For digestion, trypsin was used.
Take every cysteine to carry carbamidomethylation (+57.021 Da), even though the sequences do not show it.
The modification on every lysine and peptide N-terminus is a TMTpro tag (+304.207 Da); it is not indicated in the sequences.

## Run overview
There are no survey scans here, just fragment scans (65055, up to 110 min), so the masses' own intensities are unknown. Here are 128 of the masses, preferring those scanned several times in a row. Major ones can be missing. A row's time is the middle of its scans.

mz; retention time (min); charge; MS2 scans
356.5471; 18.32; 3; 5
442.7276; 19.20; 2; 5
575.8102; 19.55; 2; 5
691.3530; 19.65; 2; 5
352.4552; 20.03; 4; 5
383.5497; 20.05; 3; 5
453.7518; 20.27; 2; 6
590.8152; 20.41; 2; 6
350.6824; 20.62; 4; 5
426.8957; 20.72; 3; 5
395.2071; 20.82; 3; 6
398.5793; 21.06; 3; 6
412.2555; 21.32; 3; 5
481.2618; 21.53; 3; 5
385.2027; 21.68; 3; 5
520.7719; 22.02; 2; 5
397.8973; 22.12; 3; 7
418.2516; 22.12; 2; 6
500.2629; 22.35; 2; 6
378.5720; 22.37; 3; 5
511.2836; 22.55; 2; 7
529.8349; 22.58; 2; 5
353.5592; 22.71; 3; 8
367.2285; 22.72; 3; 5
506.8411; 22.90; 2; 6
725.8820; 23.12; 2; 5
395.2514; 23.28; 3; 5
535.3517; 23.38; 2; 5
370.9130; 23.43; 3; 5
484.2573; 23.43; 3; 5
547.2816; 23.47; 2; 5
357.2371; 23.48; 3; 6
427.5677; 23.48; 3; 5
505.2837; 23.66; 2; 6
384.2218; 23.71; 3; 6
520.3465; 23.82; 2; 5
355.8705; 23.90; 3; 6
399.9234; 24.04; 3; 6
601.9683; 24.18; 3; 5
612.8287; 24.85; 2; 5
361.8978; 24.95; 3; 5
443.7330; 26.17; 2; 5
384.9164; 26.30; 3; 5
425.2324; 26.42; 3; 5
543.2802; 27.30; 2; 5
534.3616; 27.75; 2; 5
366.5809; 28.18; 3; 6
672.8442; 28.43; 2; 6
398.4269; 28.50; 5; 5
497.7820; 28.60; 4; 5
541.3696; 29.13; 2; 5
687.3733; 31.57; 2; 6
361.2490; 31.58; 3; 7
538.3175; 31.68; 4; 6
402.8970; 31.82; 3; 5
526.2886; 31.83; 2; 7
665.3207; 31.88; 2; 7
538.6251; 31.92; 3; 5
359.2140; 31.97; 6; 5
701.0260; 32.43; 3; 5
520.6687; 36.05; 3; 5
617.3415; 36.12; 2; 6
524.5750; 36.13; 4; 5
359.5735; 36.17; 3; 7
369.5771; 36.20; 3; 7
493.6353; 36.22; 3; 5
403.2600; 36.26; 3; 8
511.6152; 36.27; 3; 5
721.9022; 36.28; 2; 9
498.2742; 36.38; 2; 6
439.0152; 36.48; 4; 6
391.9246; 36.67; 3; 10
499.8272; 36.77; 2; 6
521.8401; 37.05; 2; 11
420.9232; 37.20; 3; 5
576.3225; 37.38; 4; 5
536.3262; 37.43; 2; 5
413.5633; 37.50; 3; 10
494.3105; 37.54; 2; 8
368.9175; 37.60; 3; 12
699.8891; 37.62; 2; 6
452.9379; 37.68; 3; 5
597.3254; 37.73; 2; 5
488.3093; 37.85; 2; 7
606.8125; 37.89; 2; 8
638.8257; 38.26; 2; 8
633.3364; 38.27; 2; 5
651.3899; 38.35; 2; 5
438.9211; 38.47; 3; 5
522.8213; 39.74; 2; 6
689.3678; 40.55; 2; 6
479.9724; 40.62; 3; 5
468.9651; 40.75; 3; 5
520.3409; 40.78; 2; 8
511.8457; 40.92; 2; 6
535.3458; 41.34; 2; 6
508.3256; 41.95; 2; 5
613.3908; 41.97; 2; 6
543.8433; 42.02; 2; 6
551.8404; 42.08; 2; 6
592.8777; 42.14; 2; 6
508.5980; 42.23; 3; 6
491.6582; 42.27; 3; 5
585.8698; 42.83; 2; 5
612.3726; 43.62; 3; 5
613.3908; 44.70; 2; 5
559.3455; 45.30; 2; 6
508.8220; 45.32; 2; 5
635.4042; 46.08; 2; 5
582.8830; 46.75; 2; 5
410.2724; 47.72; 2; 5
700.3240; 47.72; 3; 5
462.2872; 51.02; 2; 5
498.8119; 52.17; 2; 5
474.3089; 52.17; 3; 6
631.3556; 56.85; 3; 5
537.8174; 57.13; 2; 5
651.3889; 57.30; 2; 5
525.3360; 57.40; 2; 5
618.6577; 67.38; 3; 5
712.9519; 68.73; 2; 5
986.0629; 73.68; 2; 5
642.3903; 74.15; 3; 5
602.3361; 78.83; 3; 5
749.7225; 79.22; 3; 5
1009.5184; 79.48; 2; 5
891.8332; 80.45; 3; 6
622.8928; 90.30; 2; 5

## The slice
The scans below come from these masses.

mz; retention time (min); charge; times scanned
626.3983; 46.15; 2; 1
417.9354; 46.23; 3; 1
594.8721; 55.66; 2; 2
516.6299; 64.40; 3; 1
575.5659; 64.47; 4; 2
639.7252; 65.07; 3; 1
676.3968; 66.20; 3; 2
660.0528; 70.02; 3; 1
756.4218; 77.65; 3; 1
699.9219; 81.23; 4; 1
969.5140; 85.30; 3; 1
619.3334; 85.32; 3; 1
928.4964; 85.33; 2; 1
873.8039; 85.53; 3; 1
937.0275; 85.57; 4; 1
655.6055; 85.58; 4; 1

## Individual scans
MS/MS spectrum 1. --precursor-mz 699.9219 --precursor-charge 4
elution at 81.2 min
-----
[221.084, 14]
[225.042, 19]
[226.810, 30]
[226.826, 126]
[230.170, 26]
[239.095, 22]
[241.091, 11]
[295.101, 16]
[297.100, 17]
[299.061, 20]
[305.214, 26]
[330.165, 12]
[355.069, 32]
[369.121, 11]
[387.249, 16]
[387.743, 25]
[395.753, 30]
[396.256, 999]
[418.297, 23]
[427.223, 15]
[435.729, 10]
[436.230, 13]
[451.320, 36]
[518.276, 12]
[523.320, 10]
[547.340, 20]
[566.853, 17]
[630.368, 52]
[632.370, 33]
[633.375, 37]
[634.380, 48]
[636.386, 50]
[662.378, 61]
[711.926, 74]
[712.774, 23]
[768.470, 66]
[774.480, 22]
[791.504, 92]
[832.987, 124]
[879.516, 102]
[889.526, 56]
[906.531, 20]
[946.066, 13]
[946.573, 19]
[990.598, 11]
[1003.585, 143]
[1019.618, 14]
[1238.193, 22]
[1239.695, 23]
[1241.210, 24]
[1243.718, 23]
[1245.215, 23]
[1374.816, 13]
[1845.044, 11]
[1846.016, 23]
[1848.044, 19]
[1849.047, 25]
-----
Proposed sequence: LEDKQTVLEIIDPSKR
Est. probability: 0.99
Lower-ranked matches: nothing close
Assigned peaks:
305.214 → tag ion
387.249 → y4-H2O^2+
387.743 → y4-NH3^2+
396.256 → y4^2+
418.297 → b1
547.340 → b2
566.853 → y7^2+
711.926 → b7^2+
768.470 → b8^2+
774.480 → y4-NH3
791.504 → y4
832.987 → b9^2+
889.526 → b10^2+
906.531 → y5
946.066 → b11^2+
946.573 → b11^2+ iso1
1003.585 → b12^2+
1019.618 → y6
1374.816 → y9

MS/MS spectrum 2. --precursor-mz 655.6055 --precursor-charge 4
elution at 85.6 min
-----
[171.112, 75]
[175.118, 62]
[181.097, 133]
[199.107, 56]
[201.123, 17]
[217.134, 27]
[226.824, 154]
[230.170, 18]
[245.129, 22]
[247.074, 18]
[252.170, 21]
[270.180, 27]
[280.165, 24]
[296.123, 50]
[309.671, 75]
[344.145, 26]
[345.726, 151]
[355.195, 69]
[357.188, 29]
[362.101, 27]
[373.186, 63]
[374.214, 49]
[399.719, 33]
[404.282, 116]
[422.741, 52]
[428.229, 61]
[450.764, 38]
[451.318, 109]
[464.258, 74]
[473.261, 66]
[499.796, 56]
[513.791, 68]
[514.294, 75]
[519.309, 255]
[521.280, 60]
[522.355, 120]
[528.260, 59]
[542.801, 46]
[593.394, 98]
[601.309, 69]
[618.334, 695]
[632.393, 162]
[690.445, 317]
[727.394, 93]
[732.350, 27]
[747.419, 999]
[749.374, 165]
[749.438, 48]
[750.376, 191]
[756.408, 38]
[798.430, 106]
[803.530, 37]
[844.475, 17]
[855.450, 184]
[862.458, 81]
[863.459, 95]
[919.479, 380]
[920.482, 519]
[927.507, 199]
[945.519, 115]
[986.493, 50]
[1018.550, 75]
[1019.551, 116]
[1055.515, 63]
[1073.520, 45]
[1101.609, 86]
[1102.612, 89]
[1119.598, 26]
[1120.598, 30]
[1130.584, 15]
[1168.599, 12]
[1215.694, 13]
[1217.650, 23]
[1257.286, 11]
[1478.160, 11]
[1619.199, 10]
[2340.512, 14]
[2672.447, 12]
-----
Proposed sequence: YSTAAGMSIGIDDMVIPAAK
Est. probability: 0.99
Lower-ranked matches: nothing close
Assigned peaks:
345.726 → y4^2+
451.318 → y1
522.355 → y2
593.394 → y3
690.445 → y4
727.394 → b4
798.430 → b5
803.530 → y5
855.450 → b6
986.493 → b7
1055.515 → b8-H2O
1073.520 → b8
1168.599 → b9-H2O
Further peaks fit a co-eluting peptide: VDIDPTVGLMPFQAR/3 at m/z 655.03, with y1 175.118, y3 374.214, b2 519.309, y4 521.280, y5 618.334, b3 632.393, b4 747.419, y6 749.374, b5 844.475, y7 862.458, y8 919.479, b6 945.519, y9 1018.550, b8 1101.609, y10 1119.598

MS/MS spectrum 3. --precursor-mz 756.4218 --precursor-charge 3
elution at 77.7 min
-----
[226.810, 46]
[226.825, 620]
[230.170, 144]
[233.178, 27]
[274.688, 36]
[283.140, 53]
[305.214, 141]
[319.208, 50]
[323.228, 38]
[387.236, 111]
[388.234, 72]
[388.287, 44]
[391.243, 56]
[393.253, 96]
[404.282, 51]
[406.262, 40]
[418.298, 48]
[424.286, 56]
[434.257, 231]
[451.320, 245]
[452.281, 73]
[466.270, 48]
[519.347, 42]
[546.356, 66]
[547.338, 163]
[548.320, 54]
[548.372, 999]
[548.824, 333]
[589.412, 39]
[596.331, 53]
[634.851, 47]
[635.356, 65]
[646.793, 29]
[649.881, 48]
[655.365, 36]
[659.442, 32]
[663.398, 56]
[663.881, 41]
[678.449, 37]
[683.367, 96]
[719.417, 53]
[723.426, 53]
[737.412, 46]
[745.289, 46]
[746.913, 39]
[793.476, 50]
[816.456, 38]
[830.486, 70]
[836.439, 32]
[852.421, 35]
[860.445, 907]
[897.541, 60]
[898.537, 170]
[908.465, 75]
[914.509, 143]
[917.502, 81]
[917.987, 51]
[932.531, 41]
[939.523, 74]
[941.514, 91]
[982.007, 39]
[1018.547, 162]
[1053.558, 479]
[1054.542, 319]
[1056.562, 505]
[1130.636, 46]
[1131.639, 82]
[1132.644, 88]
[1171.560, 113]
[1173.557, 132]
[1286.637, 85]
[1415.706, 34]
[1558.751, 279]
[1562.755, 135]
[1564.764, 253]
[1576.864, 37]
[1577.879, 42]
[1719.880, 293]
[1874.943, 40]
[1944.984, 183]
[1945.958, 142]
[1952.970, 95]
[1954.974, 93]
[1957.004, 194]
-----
Proposed sequence: EIPMRPGQLFMDPK
Est. probability: 0.99
Lower-ranked matches: nothing close
Assigned peaks:
274.688 → y2^2+
283.140 → internal PGQ
305.214 → tag ion
406.262 → a1
434.257 → b1
451.320 → y1
466.270 → b5^2+
519.347 → a2
547.338 → b2
548.372 → y2
655.365 → b9-NH3^2+
663.398 → y3
663.881 → b9^2+
737.412 → b10^2+
746.913 → y10^2+
860.445 → b12^2+
914.509 → b5-NH3
917.502 → y13^2+
941.514 → y5
1719.880 → b12

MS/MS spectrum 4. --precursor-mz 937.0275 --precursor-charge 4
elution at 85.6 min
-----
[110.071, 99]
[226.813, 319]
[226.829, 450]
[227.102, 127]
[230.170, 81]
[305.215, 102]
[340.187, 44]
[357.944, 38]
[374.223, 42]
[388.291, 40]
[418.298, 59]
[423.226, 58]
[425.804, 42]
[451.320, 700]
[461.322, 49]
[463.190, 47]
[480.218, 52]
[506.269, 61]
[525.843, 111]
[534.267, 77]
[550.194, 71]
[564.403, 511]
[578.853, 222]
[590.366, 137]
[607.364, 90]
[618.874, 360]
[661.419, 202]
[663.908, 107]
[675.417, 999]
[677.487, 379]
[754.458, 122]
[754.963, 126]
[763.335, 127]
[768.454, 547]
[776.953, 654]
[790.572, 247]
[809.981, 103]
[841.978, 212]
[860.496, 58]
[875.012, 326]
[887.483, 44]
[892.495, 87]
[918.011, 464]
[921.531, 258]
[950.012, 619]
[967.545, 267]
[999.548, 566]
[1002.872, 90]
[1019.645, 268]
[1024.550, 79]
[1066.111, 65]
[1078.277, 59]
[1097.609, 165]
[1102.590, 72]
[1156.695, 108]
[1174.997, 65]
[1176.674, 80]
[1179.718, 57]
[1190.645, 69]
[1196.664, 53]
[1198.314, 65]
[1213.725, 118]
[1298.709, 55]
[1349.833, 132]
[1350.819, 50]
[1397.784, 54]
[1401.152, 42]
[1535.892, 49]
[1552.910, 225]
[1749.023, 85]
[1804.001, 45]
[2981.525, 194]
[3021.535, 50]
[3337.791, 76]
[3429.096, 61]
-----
Proposed sequence: not identified

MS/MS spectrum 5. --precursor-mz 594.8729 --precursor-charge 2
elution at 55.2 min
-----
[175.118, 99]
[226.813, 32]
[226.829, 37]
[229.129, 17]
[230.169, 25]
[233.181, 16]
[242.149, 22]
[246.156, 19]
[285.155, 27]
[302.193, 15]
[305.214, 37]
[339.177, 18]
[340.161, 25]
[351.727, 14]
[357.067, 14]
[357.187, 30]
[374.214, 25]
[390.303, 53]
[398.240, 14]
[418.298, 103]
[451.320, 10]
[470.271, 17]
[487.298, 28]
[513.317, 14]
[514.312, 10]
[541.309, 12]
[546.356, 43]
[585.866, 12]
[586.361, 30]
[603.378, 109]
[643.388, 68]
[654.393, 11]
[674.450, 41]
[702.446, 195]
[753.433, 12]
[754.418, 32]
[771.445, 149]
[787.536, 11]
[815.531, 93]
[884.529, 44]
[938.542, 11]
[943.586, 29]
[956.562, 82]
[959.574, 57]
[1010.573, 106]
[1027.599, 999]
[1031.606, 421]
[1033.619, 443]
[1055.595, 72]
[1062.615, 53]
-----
Proposed sequence: IQGVIQAR
Est. probability: 0.99
Lower-ranked matches: nothing close
Assigned peaks:
175.118 → y1
229.129 → y2-NH3
246.156 → y2
285.155 → internal QGV
305.214 → tag ion
357.187 → y3-NH3
374.214 → y3
390.303 → a1
398.240 → internal QGVI
418.298 → b1
470.271 → y4-NH3
487.298 → y4
546.356 → b2
585.866 → p-H2O^2+
586.361 → y5
603.378 → b3
643.388 → y6
674.450 → a4
702.446 → b4
754.418 → y7-NH3
771.445 → y7
787.536 → a5
815.531 → b5
943.586 → b6

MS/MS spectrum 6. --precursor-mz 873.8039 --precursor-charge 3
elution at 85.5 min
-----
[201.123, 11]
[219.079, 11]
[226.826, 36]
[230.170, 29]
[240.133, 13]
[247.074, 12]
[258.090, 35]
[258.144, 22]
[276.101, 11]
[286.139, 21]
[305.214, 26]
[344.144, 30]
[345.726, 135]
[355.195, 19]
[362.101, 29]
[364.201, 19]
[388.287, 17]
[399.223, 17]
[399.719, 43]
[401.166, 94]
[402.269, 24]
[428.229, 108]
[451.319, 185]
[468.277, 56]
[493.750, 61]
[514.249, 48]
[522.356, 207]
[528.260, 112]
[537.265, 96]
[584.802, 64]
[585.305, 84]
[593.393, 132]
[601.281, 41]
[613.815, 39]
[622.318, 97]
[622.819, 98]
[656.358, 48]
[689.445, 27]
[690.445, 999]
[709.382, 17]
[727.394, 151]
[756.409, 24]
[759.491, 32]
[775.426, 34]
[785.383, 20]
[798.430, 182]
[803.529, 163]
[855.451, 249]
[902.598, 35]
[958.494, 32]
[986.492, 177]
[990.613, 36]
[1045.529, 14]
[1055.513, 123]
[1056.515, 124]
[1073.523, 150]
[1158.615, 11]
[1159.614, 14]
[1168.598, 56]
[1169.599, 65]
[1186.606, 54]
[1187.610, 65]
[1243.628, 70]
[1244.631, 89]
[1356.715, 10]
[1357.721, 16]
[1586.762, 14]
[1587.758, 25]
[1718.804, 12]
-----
The same neutral mass as scan 2, in a different charge state and at about the same time. The peaks in common include that scan's b7, b8, y1, y2, y3, y4, y4^2+ and y5.
Proposed sequence: YSTAAGMSIGIDDMVIPAAK
Est. probability: 0.99
Lower-ranked matches: nothing close
Assigned peaks:
201.123 → internal SI
219.079 → internal MS
240.133 → internal PAA
247.074 → internal DM
258.090 → internal GMS-H2O
258.144 → internal SIG
276.101 → internal GMS
286.139 → internal GID
305.214 → tag ion
344.144 → internal IDD
345.726 → y4^2+
362.101 → internal DDM
399.223 → internal IGID
401.166 → internal GIDD
402.269 → y5^2+
451.319 → y1
468.277 → b1
522.356 → y2
593.393 → y3
656.358 → b3
690.445 → y4
709.382 → b4-H2O
727.394 → b4
798.430 → b5
803.529 → y5
855.451 → b6
902.598 → y6
958.494 → a7
986.492 → b7
1045.529 → a8
1055.513 → b8-H2O
1056.515 → b8-H2O iso1
1073.523 → b8
1158.615 → a9
1159.614 → a9 iso1
1168.598 → b9-H2O
1169.599 → b9-H2O iso1
1186.606 → b9
1187.610 → b9 iso1
1243.628 → b10
1244.631 → b10 iso1
1356.715 → b11
1357.721 → b11 iso1
1586.762 → b13
1587.758 → b13 iso1

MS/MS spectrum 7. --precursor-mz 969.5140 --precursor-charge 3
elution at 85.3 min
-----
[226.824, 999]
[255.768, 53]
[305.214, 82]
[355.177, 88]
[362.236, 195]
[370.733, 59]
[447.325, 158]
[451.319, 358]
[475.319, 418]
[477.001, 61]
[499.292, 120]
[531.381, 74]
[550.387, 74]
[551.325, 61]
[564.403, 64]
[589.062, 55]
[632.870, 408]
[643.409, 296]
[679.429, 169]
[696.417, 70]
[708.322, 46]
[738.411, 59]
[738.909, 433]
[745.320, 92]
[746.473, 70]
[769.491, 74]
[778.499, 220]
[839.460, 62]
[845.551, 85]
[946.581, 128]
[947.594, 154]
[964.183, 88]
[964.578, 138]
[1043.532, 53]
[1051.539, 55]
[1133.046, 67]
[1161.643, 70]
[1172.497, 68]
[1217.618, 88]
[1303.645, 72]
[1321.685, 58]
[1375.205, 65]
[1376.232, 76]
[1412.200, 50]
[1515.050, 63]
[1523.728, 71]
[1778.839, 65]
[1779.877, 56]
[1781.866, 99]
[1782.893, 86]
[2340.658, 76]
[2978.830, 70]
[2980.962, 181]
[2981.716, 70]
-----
Proposed sequence: GIPAPWAYVSDTNEHWVEVK
Est. probability: 0.90
Lower-ranked matches: nothing close
Assigned peaks:
305.214 → tag ion
355.177 → internal APW
362.236 → b1
447.325 → a2
451.319 → y1
475.319 → b2
550.387 → y2
551.325 → y6^2+
643.409 → b4
679.429 → y3
778.499 → y4
964.578 → y5

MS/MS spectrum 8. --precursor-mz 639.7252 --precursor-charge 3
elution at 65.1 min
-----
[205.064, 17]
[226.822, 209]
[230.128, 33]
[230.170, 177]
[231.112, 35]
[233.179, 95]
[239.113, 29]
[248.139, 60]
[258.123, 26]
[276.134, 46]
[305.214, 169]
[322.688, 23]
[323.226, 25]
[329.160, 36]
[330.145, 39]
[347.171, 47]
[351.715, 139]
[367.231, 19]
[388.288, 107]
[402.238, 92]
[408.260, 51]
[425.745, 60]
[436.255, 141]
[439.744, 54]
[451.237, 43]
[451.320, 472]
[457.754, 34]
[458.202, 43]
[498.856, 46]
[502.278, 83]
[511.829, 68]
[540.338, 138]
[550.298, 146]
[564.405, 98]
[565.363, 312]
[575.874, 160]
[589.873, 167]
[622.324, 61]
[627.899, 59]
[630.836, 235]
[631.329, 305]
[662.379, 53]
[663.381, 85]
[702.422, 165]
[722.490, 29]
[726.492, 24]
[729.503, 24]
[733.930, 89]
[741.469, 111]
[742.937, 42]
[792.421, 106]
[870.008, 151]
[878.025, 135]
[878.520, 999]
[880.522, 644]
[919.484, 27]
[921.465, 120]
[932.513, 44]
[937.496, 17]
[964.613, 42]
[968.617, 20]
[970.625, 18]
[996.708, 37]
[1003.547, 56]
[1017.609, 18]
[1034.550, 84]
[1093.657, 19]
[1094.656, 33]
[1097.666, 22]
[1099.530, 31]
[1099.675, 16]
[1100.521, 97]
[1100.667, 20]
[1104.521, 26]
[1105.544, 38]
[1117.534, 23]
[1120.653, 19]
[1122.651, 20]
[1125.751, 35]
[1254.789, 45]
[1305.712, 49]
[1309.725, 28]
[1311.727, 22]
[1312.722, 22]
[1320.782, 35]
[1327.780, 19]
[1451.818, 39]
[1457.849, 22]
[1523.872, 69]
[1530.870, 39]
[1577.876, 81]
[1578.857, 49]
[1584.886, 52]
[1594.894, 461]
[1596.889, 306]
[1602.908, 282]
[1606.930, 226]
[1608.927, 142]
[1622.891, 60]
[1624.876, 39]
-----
Proposed sequence: MNIEELKK
Est. probability: 0.99
Lower-ranked matches: nothing close
Assigned peaks:
305.214 → tag ion
408.260 → a1
436.255 → b1
451.320 → y1
498.856 → y3^2+
550.298 → b2
627.899 → y5^2+
663.381 → b3
733.930 → b7^2+
741.469 → y7^2+
792.421 → b4
921.465 → b5
996.708 → y3
1034.550 → b6
1125.751 → y4
1254.789 → y5

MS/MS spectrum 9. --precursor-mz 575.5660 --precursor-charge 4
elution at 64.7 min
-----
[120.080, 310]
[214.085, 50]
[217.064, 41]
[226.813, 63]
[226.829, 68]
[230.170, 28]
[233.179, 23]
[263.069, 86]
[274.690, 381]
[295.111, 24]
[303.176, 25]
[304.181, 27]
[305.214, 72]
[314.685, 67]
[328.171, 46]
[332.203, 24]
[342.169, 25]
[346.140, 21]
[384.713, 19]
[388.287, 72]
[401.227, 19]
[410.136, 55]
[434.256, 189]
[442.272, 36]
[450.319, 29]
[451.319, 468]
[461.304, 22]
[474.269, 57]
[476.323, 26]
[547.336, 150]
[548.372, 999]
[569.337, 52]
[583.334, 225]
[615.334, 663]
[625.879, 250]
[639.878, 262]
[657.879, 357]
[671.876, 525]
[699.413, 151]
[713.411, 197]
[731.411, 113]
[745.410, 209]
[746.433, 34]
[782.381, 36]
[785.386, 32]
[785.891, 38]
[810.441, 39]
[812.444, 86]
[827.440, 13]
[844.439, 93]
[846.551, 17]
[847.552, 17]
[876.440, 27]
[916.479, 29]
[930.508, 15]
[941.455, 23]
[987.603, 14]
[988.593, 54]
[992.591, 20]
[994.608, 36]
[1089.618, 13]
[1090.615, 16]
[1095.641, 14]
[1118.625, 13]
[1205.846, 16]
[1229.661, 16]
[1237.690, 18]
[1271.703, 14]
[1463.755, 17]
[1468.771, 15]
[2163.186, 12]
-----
Compared with scan 3, this peptide measures about 31.99 Da heavier. Recurring here: that scan's b1, b2, y1, y2 and y2^2+. Shifted by that mass, divided by the ion's charge: scan 3's b12^2+ to 876.440.
Proposed sequence: EIPM[Oxidation]RPGQLFM[Oxidation]DPK
Est. probability: 0.99
Lower-ranked matches: nothing close
Assigned peaks:
120.080 → F immonium
263.069 → internal M[Oxidation]D
274.690 → y2^2+
295.111 → internal FM[Oxidation]
305.214 → tag ion
332.203 → y3^2+
410.136 → internal FM[Oxidation]D
434.256 → b1
451.319 → y1
474.269 → b5^2+
547.336 → b2
548.372 → y2
615.334 → b8^2+
671.876 → b9^2+
745.410 → b10^2+
746.433 → y4-CH4SO
810.441 → y4
876.440 → b12^2+
930.508 → b5-NH3
1229.661 → b8

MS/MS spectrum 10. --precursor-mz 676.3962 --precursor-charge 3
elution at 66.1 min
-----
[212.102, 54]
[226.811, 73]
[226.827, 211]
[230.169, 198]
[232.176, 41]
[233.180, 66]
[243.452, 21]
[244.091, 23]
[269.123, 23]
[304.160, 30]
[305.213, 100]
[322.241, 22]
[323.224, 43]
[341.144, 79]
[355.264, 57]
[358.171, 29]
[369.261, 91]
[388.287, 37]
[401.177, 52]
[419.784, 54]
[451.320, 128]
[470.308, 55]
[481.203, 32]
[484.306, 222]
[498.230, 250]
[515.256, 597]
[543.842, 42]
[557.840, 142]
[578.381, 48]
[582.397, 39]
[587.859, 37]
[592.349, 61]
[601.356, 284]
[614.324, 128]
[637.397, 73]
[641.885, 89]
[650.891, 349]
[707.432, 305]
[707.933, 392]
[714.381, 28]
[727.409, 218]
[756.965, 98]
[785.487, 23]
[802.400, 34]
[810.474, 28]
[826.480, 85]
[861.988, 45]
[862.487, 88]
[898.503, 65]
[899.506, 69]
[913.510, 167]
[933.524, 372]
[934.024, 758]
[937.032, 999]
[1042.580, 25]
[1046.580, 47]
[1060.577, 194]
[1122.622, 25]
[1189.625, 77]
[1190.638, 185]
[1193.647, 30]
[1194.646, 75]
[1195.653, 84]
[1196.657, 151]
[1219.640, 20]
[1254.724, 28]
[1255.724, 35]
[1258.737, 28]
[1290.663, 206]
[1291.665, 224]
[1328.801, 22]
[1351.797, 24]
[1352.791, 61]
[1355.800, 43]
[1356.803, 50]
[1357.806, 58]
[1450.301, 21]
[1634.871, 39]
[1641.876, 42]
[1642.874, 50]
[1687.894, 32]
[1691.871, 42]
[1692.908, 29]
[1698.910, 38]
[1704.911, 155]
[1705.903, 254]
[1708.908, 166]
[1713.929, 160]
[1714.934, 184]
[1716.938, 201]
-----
Proposed sequence: KTEFSVLVPNER
Est. probability: 0.99
Lower-ranked matches: nothing close
Assigned peaks:
304.160 → y2
305.213 → tag ion
341.144 → internal PNE
369.261 → b1^2+
401.177 → y3-NH3
419.784 → b2^2+
484.306 → b3^2+
498.230 → y4-NH3
515.256 → y4
557.840 → b4^2+
592.349 → b5-H2O^2+
601.356 → b5^2+
614.324 → y5
641.885 → b6-H2O^2+
650.891 → b6^2+
707.432 → b7^2+
707.933 → b7^2+ iso1
727.409 → y6
756.965 → b8^2+
826.480 → y7
913.510 → y8
1060.577 → y9
1189.625 → y10
1290.663 → y11
1291.665 → y11 iso1

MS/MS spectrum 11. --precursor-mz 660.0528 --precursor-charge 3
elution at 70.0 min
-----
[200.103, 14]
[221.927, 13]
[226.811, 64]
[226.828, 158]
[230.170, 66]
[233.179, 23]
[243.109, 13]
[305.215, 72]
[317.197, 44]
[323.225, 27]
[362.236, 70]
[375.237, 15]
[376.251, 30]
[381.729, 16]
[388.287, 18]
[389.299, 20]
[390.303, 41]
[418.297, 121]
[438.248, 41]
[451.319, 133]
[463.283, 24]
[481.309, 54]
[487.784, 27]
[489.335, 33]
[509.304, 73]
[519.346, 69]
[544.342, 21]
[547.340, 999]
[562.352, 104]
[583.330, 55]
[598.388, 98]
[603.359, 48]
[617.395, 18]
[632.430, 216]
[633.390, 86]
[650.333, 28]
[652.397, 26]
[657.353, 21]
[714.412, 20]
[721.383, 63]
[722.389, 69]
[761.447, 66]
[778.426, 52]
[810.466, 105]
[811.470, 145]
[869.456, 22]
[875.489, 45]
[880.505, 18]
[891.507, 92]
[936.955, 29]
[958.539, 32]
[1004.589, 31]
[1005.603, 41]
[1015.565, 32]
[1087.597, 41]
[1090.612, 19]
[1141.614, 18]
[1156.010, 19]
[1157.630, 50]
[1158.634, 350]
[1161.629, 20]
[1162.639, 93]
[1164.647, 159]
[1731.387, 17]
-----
Proposed sequence: ASVAQNVILN[Ammonia-loss]ETK
Est. probability: 0.40
Lower-ranked matches: none of these (prob. 0.60)
Assigned peaks:
305.215 → tag ion
376.251 → b1
451.319 → y1
463.283 → b2
544.342 → b3-H2O
562.352 → b3
633.390 → b4
761.447 → b5
778.426 → y4
875.489 → b6
891.507 → y5
1004.589 → y6

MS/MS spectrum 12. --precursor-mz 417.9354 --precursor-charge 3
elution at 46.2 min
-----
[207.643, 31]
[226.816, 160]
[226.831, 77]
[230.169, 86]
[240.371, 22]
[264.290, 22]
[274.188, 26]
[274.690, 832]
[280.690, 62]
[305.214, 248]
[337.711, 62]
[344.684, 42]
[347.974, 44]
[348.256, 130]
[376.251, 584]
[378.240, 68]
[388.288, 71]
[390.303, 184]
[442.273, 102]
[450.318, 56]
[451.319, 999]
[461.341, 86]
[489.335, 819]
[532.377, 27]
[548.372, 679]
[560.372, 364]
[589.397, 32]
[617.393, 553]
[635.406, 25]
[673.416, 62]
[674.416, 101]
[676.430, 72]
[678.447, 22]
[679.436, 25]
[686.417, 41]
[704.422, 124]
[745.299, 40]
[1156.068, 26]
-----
Proposed sequence: ALAGSPK
Est. probability: 0.99
Lower-ranked matches: nothing close
Assigned peaks:
274.690 → y2^2+
305.214 → tag ion
337.711 → y4-H2O^2+
348.256 → a1
376.251 → b1
451.319 → y1
461.341 → a2
489.335 → b2
532.377 → a3
548.372 → y2
560.372 → b3
589.397 → a4
617.393 → b4
635.406 → y3
674.416 → y4-H2O
676.430 → a5
686.417 → b5-H2O
704.422 → b5

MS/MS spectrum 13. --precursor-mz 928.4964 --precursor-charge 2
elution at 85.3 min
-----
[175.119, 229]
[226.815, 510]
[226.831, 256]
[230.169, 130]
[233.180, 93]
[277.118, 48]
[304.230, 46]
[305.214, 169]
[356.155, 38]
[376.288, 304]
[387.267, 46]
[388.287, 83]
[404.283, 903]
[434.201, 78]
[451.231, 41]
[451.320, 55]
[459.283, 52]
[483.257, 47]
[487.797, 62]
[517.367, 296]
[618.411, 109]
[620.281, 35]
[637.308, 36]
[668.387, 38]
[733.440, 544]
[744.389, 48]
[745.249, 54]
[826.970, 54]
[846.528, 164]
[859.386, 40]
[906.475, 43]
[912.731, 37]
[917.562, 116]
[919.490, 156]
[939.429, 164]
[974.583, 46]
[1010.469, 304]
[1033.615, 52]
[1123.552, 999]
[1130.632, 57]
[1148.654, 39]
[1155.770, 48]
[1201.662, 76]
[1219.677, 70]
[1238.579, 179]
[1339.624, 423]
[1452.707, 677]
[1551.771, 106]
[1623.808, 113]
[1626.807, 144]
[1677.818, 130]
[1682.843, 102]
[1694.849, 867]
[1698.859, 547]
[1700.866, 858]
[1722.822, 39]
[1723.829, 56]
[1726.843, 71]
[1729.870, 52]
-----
Proposed sequence: VITDIAGSSAWFER
Est. probability: 0.99
Lower-ranked matches: nothing close
Assigned peaks:
175.119 → y1
277.118 → internal FE
305.214 → tag ion
376.288 → a1
404.283 → b1
434.201 → y3-NH3
451.231 → y3
517.367 → b2
618.411 → b3
620.281 → y4-NH3
637.308 → y4
733.440 → b4
846.528 → b5
917.562 → b6
919.490 → p-H2O^2+
939.429 → y8
974.583 → b7
1010.469 → y9
1123.552 → y10
1130.632 → b9-H2O
1148.654 → b9
1201.662 → b10-H2O
1219.677 → b10
1238.579 → y11
1339.624 → y12
1452.707 → y13

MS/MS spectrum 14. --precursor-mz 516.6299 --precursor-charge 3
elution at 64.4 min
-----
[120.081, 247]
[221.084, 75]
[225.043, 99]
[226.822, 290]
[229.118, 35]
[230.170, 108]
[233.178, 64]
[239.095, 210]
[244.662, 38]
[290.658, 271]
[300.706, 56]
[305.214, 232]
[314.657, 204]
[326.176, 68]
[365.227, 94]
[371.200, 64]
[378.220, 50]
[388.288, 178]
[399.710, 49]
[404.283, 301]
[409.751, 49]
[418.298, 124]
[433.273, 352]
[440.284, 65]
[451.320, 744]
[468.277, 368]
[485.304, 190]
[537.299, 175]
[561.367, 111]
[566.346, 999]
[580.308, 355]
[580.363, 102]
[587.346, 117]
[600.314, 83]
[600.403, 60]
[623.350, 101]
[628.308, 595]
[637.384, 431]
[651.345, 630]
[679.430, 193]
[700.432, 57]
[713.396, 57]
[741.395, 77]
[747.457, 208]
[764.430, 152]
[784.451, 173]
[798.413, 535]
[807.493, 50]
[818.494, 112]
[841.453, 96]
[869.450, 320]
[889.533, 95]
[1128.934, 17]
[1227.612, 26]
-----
Proposed sequence: YCLGAIDK
Est. probability: 0.75
Lower-ranked matches: YCLGALDK (prob. 0.20)
Leucine and isoleucine cannot be told apart here.
Assigned peaks (first sequence):
305.214 → tag ion
440.284 → a1
451.320 → y1
468.277 → b1
566.346 → y2
600.314 → a2
628.308 → b2
679.430 → y3
713.396 → a3
741.395 → b3
798.413 → b4
807.493 → y5
841.453 → a5
869.450 → b5

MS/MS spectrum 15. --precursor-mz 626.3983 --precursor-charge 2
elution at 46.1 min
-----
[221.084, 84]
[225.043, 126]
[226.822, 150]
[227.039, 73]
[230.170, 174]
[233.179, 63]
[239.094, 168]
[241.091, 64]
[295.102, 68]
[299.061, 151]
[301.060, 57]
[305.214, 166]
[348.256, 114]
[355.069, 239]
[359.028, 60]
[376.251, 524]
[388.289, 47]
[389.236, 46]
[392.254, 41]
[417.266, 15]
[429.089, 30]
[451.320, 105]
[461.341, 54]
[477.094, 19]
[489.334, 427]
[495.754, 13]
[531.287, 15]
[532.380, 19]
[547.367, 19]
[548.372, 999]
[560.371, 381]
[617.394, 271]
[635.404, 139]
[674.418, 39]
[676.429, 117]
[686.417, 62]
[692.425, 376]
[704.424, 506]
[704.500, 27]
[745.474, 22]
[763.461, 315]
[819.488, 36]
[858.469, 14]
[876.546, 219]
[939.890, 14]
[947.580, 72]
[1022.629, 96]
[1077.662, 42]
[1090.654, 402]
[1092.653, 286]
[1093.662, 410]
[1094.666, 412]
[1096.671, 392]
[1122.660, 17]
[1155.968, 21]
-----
Same neutral mass as scan 12, at another charge and at about the same time. Recurring here: that scan's b1, b2, b3, b4, b5, y1, y2 and y3.
Proposed sequence: ALAGSPK
Est. probability: 0.99
Lower-ranked matches: nothing close
Assigned peaks:
305.214 → tag ion
348.256 → a1
376.251 → b1
451.320 → y1
461.341 → a2
489.334 → b2
532.380 → a3
548.372 → y2
560.371 → b3
617.394 → b4
635.404 → y3
674.418 → y4-H2O
676.429 → a5
686.417 → b5-H2O
692.425 → y4
704.424 → b5
763.461 → y5
876.546 → y6

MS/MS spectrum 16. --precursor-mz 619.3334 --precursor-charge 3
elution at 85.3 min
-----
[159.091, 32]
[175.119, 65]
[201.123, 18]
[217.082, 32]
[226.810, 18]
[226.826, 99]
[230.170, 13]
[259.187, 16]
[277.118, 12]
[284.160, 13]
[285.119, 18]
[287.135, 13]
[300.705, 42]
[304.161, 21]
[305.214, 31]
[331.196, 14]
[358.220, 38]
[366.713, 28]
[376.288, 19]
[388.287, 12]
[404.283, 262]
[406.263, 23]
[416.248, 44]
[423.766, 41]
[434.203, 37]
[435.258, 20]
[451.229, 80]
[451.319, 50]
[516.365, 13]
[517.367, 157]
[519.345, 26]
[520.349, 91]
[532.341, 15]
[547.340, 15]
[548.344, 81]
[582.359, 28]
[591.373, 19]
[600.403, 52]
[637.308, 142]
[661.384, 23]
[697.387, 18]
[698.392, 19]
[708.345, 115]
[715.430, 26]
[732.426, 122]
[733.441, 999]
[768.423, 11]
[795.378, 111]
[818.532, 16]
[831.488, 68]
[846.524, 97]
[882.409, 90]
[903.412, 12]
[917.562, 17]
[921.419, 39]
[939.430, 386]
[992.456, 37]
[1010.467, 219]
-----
Same neutral mass as scan 13, at another charge and at about the same time. Recurring here: scan 13's b4, b5, b6, y1, y3, y4, y8 and y9.
Proposed sequence: VITDIAGSSAWFER
Est. probability: 0.99
Lower-ranked matches: nothing close
Assigned peaks:
159.091 → W immonium
175.119 → y1
217.082 → internal TD
277.118 → internal FE
287.135 → y2-NH3
304.161 → y2
305.214 → tag ion
376.288 → a1
404.283 → b1
434.203 → y3-NH3
451.229 → y3
517.367 → b2
600.403 → b3-H2O
637.308 → y4
708.345 → y5
715.430 → b4-H2O
733.441 → b4
795.378 → y6
818.532 → a5
846.524 → b5
882.409 → y7
917.562 → b6
921.419 → y8-H2O
939.430 → y8
992.456 → y9-H2O
1010.467 → y9

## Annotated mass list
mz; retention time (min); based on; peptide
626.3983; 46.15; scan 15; ALAGSPK
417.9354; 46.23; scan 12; ALAGSPK
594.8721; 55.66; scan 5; IQGVIQAR
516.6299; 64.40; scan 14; YCLGAIDK (I or L uncertain)
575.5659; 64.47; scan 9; EIPM[Oxidation]RPGQLFM[Oxidation]DPK
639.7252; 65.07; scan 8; MNIEELKK
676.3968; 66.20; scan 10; KTEFSVLVPNER
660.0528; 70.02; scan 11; ASVAQNVILN[Ammonia-loss]ETK (only a guess)
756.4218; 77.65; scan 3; EIPMRPGQLFMDPK
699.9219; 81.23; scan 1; LEDKQTVLEIIDPSKR
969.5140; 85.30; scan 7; GIPAPWAYVSDTNEHWVEVK
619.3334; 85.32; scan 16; VITDIAGSSAWFER
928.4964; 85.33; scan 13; VITDIAGSSAWFER
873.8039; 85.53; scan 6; YSTAAGMSIGIDDMVIPAAK
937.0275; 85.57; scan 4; not assigned
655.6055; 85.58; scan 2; YSTAAGMSIGIDDMVIPAAK